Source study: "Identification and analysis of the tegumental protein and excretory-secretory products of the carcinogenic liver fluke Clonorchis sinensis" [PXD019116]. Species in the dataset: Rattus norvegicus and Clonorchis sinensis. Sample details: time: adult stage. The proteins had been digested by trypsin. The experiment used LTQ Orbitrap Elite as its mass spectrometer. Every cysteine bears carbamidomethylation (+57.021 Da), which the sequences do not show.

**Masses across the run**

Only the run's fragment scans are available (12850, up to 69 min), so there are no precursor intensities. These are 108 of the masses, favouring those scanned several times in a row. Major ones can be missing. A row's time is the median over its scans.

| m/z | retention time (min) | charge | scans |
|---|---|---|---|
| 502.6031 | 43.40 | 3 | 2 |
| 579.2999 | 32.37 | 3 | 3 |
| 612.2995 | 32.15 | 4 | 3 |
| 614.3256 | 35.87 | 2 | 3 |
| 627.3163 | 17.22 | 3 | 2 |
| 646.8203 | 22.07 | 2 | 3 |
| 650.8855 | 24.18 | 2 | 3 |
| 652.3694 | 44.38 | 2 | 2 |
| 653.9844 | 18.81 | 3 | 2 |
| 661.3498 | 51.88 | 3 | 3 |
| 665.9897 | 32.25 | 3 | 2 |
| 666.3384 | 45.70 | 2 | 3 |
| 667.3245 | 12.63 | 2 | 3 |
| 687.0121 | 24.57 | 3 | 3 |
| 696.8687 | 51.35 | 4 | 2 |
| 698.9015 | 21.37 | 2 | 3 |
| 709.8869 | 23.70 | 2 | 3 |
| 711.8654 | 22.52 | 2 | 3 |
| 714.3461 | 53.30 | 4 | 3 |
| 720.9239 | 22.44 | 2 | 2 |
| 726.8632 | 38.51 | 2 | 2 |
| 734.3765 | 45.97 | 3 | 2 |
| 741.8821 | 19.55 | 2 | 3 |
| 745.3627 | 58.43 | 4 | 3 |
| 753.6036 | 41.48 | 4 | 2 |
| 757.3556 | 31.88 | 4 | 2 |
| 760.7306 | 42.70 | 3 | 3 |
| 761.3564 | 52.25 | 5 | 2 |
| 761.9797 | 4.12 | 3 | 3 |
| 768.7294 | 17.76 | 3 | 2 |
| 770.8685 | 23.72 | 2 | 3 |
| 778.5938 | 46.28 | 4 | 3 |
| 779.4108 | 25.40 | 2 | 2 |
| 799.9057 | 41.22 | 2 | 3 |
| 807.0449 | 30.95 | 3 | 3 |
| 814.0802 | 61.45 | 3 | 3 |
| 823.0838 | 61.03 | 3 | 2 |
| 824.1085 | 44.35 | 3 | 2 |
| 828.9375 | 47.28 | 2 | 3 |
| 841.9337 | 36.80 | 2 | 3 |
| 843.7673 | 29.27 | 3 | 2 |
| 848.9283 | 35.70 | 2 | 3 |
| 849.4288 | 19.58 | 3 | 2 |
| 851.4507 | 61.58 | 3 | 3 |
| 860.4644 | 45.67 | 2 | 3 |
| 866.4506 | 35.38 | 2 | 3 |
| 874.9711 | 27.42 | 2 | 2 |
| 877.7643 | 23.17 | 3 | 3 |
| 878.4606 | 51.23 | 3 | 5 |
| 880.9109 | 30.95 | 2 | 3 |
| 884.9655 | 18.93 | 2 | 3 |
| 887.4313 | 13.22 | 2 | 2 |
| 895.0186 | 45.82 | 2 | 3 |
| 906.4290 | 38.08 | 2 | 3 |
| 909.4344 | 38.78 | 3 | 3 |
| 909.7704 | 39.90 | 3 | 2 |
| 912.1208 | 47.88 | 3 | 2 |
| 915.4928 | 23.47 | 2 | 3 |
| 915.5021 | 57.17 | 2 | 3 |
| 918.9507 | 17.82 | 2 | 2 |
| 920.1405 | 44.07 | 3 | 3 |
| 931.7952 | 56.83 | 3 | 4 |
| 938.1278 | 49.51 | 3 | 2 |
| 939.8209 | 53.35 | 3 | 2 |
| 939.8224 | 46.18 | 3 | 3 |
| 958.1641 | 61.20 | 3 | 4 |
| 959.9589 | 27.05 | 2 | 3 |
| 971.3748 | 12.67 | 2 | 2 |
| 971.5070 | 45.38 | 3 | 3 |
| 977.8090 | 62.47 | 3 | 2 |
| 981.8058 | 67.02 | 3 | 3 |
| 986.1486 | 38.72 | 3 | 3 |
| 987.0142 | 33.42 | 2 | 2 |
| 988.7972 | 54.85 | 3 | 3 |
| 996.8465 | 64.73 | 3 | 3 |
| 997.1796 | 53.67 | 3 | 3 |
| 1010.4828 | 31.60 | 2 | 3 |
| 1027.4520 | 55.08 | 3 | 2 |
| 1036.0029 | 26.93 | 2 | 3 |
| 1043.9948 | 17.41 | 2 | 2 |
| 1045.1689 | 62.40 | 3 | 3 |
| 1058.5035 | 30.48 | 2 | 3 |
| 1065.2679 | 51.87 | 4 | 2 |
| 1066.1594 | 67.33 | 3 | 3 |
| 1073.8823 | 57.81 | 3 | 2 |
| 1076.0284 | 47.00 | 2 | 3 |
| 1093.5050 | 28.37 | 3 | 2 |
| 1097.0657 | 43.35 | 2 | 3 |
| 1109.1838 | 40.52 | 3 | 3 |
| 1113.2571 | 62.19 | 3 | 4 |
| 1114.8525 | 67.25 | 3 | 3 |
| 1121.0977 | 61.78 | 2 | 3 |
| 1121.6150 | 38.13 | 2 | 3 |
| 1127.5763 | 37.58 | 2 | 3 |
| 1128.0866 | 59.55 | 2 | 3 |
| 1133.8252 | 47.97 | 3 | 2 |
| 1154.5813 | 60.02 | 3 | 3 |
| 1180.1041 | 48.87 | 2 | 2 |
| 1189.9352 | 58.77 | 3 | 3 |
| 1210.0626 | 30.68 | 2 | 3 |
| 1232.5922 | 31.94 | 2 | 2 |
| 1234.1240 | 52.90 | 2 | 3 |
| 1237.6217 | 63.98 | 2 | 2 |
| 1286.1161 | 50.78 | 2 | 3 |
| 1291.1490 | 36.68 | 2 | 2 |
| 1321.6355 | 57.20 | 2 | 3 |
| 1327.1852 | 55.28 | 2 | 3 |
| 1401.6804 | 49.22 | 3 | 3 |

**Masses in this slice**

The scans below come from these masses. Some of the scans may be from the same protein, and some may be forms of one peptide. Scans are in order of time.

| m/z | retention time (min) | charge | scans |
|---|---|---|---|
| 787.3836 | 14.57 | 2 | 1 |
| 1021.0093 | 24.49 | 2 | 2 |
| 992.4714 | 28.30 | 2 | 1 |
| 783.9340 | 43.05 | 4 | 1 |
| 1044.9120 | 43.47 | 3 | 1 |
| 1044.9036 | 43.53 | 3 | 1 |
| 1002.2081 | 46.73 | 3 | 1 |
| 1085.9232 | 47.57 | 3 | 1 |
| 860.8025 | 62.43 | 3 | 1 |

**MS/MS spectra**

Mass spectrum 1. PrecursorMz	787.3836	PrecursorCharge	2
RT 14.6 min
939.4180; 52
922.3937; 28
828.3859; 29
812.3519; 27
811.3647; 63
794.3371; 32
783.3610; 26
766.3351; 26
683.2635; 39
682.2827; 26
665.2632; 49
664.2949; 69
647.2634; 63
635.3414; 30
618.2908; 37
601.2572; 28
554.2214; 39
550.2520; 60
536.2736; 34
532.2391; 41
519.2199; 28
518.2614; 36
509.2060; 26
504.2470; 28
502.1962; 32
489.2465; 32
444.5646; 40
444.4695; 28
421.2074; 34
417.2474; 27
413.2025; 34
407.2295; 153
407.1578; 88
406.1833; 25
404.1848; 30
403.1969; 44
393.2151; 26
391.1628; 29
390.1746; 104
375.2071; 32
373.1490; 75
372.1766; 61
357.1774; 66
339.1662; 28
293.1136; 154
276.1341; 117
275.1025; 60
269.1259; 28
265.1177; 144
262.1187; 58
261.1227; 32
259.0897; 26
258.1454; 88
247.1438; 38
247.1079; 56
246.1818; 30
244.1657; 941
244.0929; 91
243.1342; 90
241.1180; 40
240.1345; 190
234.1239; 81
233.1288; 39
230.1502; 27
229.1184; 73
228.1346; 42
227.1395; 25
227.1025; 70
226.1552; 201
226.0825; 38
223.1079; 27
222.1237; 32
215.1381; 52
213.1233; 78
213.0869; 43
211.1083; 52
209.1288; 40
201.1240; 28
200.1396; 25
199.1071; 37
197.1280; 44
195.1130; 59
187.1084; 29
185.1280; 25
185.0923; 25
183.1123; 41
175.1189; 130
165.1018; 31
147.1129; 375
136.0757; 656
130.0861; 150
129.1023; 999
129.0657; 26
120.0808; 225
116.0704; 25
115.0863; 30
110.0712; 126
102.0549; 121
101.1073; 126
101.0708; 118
Shortlist: {"KEYENFQVEYPK": "confident"}
Source protein: ATP synthase subunit d, mitochondrial (CSKR_101846, A0A8T1M508)
Assigned peaks: 101.0708 -> immonium Q; 101.1073 -> a1; 102.0549 -> immonium E; 120.0808 -> immonium F; 129.1023 -> y1-H2O; 130.0861 -> y1-NH3; 136.0757 -> immonium Y; 147.1129 -> y1; 200.1396 -> int QV-CO; 201.1240 -> int VE-CO; 211.1083 -> int VE-H2O; 226.0825 -> int EN-H2O; 226.1552 -> y2-H2O; 227.1395 -> y2-NH3; 228.1346 -> int QV; 229.1184 -> int VE; 230.1502 -> a2; 233.1288 -> int YP-CO; 234.1239 -> int NF-CO; 240.1345 -> b2-H2O; 241.1180 -> b2-NH3; 244.0929 -> int EN; 244.1657 -> y2; 258.1454 -> b2; 261.1227 -> int YP; 262.1187 -> int NF; 265.1177 -> int EY-CO; 275.1025 -> int EY-H2O; 276.1341 -> int FQ; 293.1136 -> int EY; 339.1662 -> int QVE-H2O; 357.1774 -> int QVE; 373.1490 -> int ENF-H2O; 390.1746 -> int NFQ; 391.1628 -> int ENF; 393.2151 -> a3; 403.1969 -> b3-H2O; 404.1848 -> b3-NH3; 406.1833 -> b6++; 407.1578 -> int YEN; 407.2295 -> y3; 421.2074 -> b3; 489.2465 -> int NFQV; 504.2470 -> y8-NH3++; 518.2614 -> y4-H2O; 519.2199 -> int ENFQ; 532.2391 -> b4-H2O; 536.2736 -> y4; 550.2520 -> b4; 554.2214 -> int YENF; 635.3414 -> y5; 647.2634 -> b5-NH3; 664.2949 -> b5; 794.3371 -> b6-NH3; 811.3647 -> b6; 922.3937 -> b7-NH3; 939.4180 -> b7

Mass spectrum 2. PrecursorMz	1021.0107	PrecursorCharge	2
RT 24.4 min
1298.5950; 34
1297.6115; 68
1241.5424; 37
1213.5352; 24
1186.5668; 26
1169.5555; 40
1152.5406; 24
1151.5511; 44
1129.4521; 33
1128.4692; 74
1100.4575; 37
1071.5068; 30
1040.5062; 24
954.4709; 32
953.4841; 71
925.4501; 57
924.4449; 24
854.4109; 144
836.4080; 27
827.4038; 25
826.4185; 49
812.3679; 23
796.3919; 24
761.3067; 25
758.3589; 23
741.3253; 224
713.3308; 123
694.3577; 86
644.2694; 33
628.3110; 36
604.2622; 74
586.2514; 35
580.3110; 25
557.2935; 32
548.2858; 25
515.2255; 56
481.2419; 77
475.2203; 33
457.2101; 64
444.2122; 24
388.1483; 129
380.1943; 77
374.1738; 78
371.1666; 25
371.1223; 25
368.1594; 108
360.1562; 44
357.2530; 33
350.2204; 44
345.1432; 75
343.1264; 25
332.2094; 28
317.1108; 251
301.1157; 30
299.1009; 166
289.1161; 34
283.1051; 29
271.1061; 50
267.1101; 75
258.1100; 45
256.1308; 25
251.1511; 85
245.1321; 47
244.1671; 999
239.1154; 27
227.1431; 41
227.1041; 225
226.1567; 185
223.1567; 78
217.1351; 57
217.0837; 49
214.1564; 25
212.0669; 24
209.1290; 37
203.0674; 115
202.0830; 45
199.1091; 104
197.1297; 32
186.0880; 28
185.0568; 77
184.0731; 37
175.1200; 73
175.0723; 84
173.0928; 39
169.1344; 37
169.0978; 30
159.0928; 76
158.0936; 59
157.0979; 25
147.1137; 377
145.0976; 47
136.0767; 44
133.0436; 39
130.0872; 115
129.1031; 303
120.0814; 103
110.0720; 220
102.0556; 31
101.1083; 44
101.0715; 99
Shortlist: {"DSNAPEFTEHIVSEQIPK": "confident"}
Source protein: Probable imidazolonepropionase (CSKR_203151, A0A8T1M7X4)
Assigned peaks: 101.0715 -> immonium Q; 101.1083 -> immonium K; 102.0556 -> immonium E; 110.0720 -> immonium H; 120.0814 -> immonium F; 129.1031 -> y1-H2O; 130.0872 -> y1-NH3; 147.1137 -> y1; 175.0723 -> a2; 185.0568 -> b2-H2O; 203.0674 -> b2; 226.1567 -> y2-H2O; 227.1431 -> y2-NH3; 244.1671 -> y2; 289.1161 -> a3; 299.1009 -> b3-H2O; 317.1108 -> b3; 345.1432 -> int SEQ; 350.2204 -> int HIV; 357.2530 -> y3; 360.1562 -> a4; 368.1594 -> int TEH; 371.1223 -> b4-NH3; 374.1738 -> int PEF; 380.1943 -> int EHI; 388.1483 -> b4; 444.2122 -> int VSEQ; 475.2203 -> int PEFT; 481.2419 -> int TEHI; 515.2255 -> int FTEH; 604.2622 -> int PEFTE; 741.3253 -> int PEFTEH; 761.3067 -> b7; 1128.4692 -> b10; 1241.5424 -> b11

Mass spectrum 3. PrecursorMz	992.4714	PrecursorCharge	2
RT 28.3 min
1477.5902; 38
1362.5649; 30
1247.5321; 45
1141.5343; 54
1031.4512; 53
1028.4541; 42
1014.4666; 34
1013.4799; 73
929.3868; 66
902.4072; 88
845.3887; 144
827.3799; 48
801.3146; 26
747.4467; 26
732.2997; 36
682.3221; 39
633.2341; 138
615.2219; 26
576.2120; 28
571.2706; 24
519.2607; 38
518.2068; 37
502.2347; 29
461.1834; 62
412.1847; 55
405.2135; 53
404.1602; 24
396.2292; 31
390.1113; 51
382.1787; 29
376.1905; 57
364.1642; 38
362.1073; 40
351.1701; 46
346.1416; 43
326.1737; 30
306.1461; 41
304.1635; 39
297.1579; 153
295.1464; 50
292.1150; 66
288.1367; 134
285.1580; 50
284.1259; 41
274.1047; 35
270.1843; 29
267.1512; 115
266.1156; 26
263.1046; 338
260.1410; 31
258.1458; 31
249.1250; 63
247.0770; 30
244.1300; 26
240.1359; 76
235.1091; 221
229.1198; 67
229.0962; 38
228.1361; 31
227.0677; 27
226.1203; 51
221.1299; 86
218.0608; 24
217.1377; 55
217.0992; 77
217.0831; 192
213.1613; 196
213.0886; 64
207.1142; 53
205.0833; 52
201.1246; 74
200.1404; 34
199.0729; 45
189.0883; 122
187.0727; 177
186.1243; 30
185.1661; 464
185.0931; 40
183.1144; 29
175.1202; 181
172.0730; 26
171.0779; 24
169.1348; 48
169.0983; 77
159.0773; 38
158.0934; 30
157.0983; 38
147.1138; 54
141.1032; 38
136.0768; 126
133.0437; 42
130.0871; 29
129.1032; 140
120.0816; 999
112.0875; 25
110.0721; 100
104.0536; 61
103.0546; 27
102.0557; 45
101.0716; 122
Shortlist: {"LVGDGCKDPAQVGTFFSEG": "fairly confident"}
Source protein: Thioredoxin domain-containing protein 17 (CSKR_101005, A0A8T1M941)
Assigned peaks: 101.0716 -> immonium Q; 102.0557 -> immonium E; 120.0816 -> immonium F; 133.0437 -> immonium C(cam); 185.1661 -> a2; 187.0727 -> y2-H2O; 205.0833 -> y2; 213.1613 -> b2; 240.1359 -> int VGT-H2O; 258.1458 -> int VGT; 270.1843 -> b3; 274.1047 -> y3-H2O; 284.1259 -> int DPA; 285.1580 -> int QVG; 288.1367 -> int GTF-H2O; 292.1150 -> y3; 297.1579 -> int PAQ; 306.1461 -> int GTF; 382.1787 -> int FFS; 390.1113 -> int GDGC; 396.2292 -> int PAQV; 404.1602 -> int CKD; 405.2135 -> int VGTF; 412.1847 -> int DPAQ; 461.1834 -> int DGCK; 571.2706 -> b11++; 827.3799 -> b8-H2O; 845.3887 -> b8; 1013.4799 -> b10; 1141.5343 -> b11

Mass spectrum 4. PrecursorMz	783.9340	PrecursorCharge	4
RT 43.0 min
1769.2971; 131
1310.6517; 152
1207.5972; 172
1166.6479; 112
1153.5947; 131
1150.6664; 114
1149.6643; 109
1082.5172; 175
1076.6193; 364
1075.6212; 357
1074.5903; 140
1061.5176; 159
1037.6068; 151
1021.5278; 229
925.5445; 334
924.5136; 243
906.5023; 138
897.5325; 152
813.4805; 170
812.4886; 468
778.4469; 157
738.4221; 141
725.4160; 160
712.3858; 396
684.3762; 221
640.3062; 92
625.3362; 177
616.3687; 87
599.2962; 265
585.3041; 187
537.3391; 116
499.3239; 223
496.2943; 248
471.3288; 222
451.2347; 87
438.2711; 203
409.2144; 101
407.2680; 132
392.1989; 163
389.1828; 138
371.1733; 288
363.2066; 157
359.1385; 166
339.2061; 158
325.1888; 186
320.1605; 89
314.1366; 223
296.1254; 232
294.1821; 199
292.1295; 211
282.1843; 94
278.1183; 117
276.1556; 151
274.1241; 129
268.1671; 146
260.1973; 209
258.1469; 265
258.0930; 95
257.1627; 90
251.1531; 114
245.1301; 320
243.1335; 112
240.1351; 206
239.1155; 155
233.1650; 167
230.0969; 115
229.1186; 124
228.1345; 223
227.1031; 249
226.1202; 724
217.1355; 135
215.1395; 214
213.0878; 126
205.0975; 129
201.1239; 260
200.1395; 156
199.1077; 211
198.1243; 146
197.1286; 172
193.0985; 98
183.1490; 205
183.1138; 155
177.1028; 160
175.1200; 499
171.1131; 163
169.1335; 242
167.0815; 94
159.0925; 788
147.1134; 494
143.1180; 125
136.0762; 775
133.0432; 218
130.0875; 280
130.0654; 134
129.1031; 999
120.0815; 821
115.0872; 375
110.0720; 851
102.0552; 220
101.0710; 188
Shortlist: {"KISGLPESLPQINWDAYAHTVPVAGLVEK": "fairly confident"}
Source protein: ATP synthase subunit d, mitochondrial (CSKR_101846, A0A8T1M508)
Assigned peaks: 101.0710 -> immonium Q; 102.0552 -> immonium E; 110.0720 -> immonium H; 129.1031 -> y1-H2O; 130.0875 -> y1-NH3; 136.0762 -> immonium Y; 147.1134 -> y1; 159.0925 -> immonium W; 228.1345 -> int VAG; 258.1469 -> y2-H2O; 268.1671 -> int GLP; 276.1556 -> y2; 296.1254 -> int PES-H2O; 314.1366 -> int PES; 325.1888 -> int PVAG; 339.2061 -> int LPQ; 363.2066 -> b7++; 438.2711 -> int PVAGL; 471.3288 -> a5; 499.3239 -> b5; 537.3391 -> int PVAGLV; 616.3687 -> y6; 725.4160 -> b7; 812.4886 -> y8; 925.5445 -> b9; 1149.6643 -> y11; 1150.6664 -> b11

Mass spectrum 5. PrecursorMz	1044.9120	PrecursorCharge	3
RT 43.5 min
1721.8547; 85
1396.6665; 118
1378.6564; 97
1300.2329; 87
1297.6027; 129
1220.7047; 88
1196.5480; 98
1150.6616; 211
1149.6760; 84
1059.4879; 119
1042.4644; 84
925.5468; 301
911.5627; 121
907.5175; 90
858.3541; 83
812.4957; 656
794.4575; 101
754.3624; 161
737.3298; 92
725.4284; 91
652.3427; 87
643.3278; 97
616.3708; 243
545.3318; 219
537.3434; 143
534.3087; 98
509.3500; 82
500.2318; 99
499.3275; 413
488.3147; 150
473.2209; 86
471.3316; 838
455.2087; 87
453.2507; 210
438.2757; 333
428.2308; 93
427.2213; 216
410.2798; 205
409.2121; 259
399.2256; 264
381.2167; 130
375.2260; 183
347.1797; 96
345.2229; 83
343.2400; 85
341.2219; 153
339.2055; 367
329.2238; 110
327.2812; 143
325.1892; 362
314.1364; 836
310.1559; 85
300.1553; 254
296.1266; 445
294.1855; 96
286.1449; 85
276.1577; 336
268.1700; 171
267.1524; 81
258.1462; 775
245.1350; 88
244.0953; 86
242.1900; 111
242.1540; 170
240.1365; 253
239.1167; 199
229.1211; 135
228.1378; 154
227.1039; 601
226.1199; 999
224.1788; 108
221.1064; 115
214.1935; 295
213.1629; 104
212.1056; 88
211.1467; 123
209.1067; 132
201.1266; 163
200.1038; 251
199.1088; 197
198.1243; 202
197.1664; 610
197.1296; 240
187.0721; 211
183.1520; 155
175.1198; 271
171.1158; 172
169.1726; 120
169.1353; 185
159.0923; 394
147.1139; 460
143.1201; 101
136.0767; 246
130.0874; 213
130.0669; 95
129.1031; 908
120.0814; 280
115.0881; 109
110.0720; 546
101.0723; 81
Same neutral mass as scan 4, at another charge and at about the same time. Shared peaks include that scan's b7, b9, b11, y1, y2, y6, y8 and y11.
Shortlist: {"KISGLPESLPQINWDAYAHTVPVAGLVEK": "confident"}
Source protein: ATP synthase subunit d, mitochondrial (CSKR_101846, A0A8T1M508)
Assigned peaks: 101.0723 -> immonium Q; 110.0720 -> immonium H; 129.1031 -> y1-H2O; 130.0669 -> y2-NH3++; 130.0874 -> y1-NH3; 136.0767 -> immonium Y; 147.1139 -> y1; 159.0923 -> immonium W; 214.1935 -> a2; 224.1788 -> b2-H2O; 228.1378 -> int VAG; 242.1540 -> int AGL; 242.1900 -> b2; 258.1462 -> y2-H2O; 268.1700 -> int GLP; 276.1577 -> y2; 296.1266 -> int PES-H2O; 310.1559 -> int AHT; 314.1364 -> int PES; 325.1892 -> int PVAG; 329.2238 -> b3; 339.2055 -> int LPQ; 341.2219 -> int VAGL; 375.2260 -> y3; 399.2256 -> int GLVE; 427.2213 -> int LPES; 438.2757 -> int PVAGL; 453.2507 -> int PQIN; 471.3316 -> a5; 473.2209 -> int YAHT; 488.3147 -> y4; 499.3275 -> b5; 537.3434 -> int PVAGLV; 545.3318 -> y5; 616.3708 -> y6; 725.4284 -> b7; 754.3624 -> int PQINWD; 794.4575 -> b8-H2O; 812.4957 -> y8; 907.5175 -> b9-H2O; 911.5627 -> y9; 925.5468 -> b9; 1149.6760 -> y11; 1150.6616 -> b11; 1220.7047 -> y12

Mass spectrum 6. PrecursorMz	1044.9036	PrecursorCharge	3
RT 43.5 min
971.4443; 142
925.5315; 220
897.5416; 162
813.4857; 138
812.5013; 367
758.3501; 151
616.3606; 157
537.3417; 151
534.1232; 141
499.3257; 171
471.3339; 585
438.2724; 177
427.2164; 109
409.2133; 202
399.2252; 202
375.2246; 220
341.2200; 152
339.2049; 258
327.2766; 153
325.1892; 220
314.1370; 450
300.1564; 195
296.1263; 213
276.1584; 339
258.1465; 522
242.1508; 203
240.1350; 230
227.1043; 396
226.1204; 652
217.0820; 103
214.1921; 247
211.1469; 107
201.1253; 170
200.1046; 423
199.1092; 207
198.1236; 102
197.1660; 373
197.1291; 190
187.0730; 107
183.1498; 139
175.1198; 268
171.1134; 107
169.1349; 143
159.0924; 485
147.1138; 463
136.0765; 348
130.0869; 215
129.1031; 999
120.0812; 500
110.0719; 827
Same neutral mass as scan 4, in a different charge state and at about the same time. The peaks in common include scan 4's b5, b9, y1, y2, y6 and y8.
Shortlist: {"KISGLPESLPQINWDAYAHTVPVAGLVEK": "fairly confident"}
Source protein: ATP synthase subunit d, mitochondrial (CSKR_101846, A0A8T1M508)
Assigned peaks: 110.0719 -> immonium H; 129.1031 -> y1-H2O; 130.0869 -> y1-NH3; 136.0765 -> immonium Y; 147.1138 -> y1; 159.0924 -> immonium W; 214.1921 -> a2; 242.1508 -> int AGL; 258.1465 -> y2-H2O; 276.1584 -> y2; 296.1263 -> int PES-H2O; 314.1370 -> int PES; 325.1892 -> int PVAG; 339.2049 -> int LPQ; 341.2200 -> int VAGL; 375.2246 -> y3; 399.2252 -> int GLVE; 438.2724 -> int PVAGL; 471.3339 -> a5; 499.3257 -> b5; 537.3417 -> int PVAGLV; 616.3606 -> y6; 812.5013 -> y8; 897.5416 -> a9; 925.5315 -> b9

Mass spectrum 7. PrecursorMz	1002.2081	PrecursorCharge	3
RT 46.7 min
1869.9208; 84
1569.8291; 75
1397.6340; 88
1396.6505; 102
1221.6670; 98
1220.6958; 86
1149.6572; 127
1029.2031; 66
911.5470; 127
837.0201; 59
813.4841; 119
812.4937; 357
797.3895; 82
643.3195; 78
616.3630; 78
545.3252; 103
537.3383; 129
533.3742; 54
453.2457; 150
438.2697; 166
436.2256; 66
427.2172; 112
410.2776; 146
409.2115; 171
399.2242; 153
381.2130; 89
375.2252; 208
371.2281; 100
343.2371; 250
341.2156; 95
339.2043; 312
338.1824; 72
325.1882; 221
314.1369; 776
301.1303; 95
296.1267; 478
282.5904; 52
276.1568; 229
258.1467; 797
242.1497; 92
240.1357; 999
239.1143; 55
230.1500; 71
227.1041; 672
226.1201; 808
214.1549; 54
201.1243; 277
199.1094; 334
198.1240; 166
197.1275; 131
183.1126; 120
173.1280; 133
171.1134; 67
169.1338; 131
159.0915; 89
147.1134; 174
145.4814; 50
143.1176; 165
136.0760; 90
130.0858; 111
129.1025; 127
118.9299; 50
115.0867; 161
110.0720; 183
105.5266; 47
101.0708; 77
Relative to scan 6, the neutral mass is about 128.09 Da lighter. Shared peaks include that scan's y1, y2, y3, y6 and y8.
Shortlist: {"ISGLPESLPQINWDAYAHTVPVAGLVEK": "confident"}
Source protein: ATP synthase subunit d, mitochondrial (CSKR_101846, A0A8T1M508)
Assigned peaks: 101.0708 -> immonium Q; 110.0720 -> immonium H; 129.1025 -> y1-H2O; 130.0858 -> y1-NH3; 136.0760 -> immonium Y; 147.1134 -> y1; 159.0915 -> immonium W; 173.1280 -> a2; 183.1126 -> b2-H2O; 201.1243 -> b2; 230.1500 -> a3; 240.1357 -> b3-H2O; 242.1497 -> int AGL; 258.1467 -> b3; 276.1568 -> y2; 296.1267 -> int PES-H2O; 314.1369 -> int PES; 325.1882 -> int PVAG; 338.1824 -> int HTV; 339.2043 -> int LPQ; 341.2156 -> int VAGL; 371.2281 -> b4; 375.2252 -> y3; 399.2242 -> int GLVE; 427.2172 -> int LPES; 438.2697 -> int PVAGL; 453.2457 -> int PQIN; 537.3383 -> int PVAGLV; 545.3252 -> y5; 616.3630 -> y6; 812.4937 -> y8; 911.5470 -> y9; 1149.6572 -> y11; 1220.6958 -> y12; 1569.8291 -> y15; 1869.9208 -> y17

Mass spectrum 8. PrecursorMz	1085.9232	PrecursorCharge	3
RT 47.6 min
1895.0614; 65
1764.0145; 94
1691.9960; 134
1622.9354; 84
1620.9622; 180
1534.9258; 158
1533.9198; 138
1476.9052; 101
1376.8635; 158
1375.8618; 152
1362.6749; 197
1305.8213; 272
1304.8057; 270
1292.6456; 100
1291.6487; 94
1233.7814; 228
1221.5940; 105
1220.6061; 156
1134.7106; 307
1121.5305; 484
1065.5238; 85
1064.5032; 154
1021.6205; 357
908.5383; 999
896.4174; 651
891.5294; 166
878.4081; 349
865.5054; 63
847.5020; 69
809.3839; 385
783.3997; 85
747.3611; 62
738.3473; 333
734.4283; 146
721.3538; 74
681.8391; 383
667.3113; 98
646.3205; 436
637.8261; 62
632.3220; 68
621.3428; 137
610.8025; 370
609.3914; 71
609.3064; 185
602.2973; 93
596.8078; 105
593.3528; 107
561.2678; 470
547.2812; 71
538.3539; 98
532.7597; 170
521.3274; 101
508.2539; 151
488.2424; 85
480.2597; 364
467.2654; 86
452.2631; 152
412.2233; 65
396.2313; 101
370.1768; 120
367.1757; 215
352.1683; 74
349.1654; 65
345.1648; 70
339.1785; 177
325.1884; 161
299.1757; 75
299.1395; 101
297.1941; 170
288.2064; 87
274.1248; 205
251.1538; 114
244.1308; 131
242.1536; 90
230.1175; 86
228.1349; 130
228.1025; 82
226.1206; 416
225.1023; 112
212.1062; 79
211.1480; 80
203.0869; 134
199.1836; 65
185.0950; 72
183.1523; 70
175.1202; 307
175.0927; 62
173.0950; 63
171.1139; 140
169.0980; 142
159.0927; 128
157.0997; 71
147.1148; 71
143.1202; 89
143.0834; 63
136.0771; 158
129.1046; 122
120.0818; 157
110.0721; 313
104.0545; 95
Shortlist: {"AASHLEEASPAGVAAMAASGTAAVLLPTTAHLLR": "confident"}
Source protein: Probable imidazolonepropionase (CSKR_203151, A0A8T1M7X4)
Assigned peaks: 104.0545 -> immonium M; 110.0721 -> immonium H; 129.1046 -> int GV-CO; 143.0834 -> b2; 143.1202 -> int VA-CO; 157.0997 -> int GV; 169.0980 -> int PA; 171.1139 -> int VA; 173.0950 -> int TA; 175.0927 -> int AM-CO; 175.1202 -> y1; 183.1523 -> int LP-CO; 185.0950 -> int SP; 203.0869 -> int AM; 211.1480 -> int LP; 212.1062 -> b3-H2O; 225.1023 -> int SH; 226.1206 -> int PAG; 228.1349 -> int AGV; 230.1175 -> b3; 242.1536 -> int VAA; 244.1308 -> int TAA; 251.1538 -> int HL; 274.1248 -> int AAM; 288.2064 -> y2; 299.1757 -> int AGVA; 325.1884 -> int PAGV; 339.1785 -> a4; 345.1648 -> int AAMA; 349.1654 -> b4-H2O; 367.1757 -> b4; 452.2631 -> a5; 467.2654 -> int PAGVAA; 480.2597 -> b5; 488.2424 -> b10-H2O++; 508.2539 -> int PTTAH; 521.3274 -> y4-NH3; 532.7597 -> b11++; 538.3539 -> y4; 561.2678 -> b12++; 609.3064 -> b6; 609.3914 -> y5; 610.8025 -> b13++; 621.3428 -> int PTTAHL; 646.3205 -> b14++; 681.8391 -> b15++; 738.3473 -> b7; 747.3611 -> b16++; 809.3839 -> b8; 878.4081 -> b9-H2O; 896.4174 -> b9; 908.5383 -> y8; 1021.6205 -> y9; 1064.5032 -> b11; 1121.5305 -> b12; 1134.7106 -> y10; 1220.6061 -> b13; 1233.7814 -> y11; 1291.6487 -> b14; 1292.6456 -> b14 isotope; 1304.8057 -> y12; 1362.6749 -> b15; 1375.8618 -> y13; 1376.8635 -> y13 isotope; 1476.9052 -> y14; 1533.9198 -> y15; 1534.9258 -> y15 isotope; 1620.9622 -> y16; 1691.9960 -> y17

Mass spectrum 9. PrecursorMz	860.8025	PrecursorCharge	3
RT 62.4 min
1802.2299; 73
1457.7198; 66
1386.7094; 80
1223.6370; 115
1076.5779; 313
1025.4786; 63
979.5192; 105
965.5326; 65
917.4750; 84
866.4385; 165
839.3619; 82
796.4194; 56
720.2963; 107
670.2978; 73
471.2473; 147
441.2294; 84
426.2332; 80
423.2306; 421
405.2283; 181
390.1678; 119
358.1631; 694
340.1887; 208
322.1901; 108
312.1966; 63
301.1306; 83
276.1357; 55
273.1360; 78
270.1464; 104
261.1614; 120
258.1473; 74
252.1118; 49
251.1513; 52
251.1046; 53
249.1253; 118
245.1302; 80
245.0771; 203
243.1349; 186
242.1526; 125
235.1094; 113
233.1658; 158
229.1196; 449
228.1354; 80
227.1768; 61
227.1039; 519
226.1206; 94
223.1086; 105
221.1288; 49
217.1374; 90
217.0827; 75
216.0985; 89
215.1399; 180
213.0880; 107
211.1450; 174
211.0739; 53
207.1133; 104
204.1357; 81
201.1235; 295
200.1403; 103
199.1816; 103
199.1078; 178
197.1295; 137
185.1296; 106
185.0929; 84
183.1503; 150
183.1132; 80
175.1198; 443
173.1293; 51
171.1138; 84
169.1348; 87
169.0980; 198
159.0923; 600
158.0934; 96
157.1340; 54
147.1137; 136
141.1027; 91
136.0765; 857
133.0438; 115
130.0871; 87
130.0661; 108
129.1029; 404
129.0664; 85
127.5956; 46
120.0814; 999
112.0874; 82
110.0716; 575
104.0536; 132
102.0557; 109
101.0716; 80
Shortlist: {"IDELIPELTVAYFPLTNLDTFR": "confident"}
Source protein: ATP synthase subunit d, mitochondrial (CSKR_101846, A0A8T1M508)
Assigned peaks: 102.0557 -> immonium E; 112.0874 -> immonium R-NH3; 120.0814 -> immonium F; 136.0765 -> immonium Y; 158.0934 -> y1-NH3; 175.1198 -> y1; 201.1235 -> a2; 229.1196 -> b2; 322.1901 -> y2; 340.1887 -> int IPE; 358.1631 -> b3; 405.2283 -> y3-H2O; 423.2306 -> y3; 426.2332 -> int PLTN; 471.2473 -> b4; 866.4385 -> y7; 979.5192 -> y8; 1076.5779 -> y9; 1223.6370 -> y10; 1386.7094 -> y11

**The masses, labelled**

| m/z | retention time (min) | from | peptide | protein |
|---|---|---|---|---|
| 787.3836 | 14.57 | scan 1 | KEYENFQVEYPK | ATP synthase subunit d, mitochondrial (A0A8T1M508) |
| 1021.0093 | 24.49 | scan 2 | DSNAPEFTEHIVSEQIPK | Probable imidazolonepropionase (A0A8T1M7X4) |
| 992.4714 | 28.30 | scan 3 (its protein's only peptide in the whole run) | LVGDGCKDPAQVGTFFSEG | Thioredoxin domain-containing protein 17 (A0A8T1M941) (rests on one peptide) |
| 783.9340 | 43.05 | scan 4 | KISGLPESLPQINWDAYAHTVPVAGLVEK | ATP synthase subunit d, mitochondrial (A0A8T1M508) |
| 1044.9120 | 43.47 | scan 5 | KISGLPESLPQINWDAYAHTVPVAGLVEK | ATP synthase subunit d, mitochondrial (A0A8T1M508) |
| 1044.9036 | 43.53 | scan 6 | KISGLPESLPQINWDAYAHTVPVAGLVEK | ATP synthase subunit d, mitochondrial (A0A8T1M508) |
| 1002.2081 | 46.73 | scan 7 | ISGLPESLPQINWDAYAHTVPVAGLVEK | ATP synthase subunit d, mitochondrial (A0A8T1M508) |
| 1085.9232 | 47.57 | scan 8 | AASHLEEASPAGVAAMAASGTAAVLLPTTAHLLR | Probable imidazolonepropionase (A0A8T1M7X4) |
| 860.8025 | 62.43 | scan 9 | IDELIPELTVAYFPLTNLDTFR | ATP synthase subunit d, mitochondrial (A0A8T1M508) |

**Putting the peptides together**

- Scans 1, 4, 5, 6, 7 and 9: 4 peptides of ATP synthase subunit d, mitochondrial (CSKR_101846, A0A8T1M508). These scans cover residues 41-69, 72-83 and 130-151 of its 176 residues.
- Scans 2 and 8: 2 peptides of Probable imidazolonepropionase (CSKR_203151, A0A8T1M7X4). These scans cover residues 97-114 and 179-212 of its 296 residues.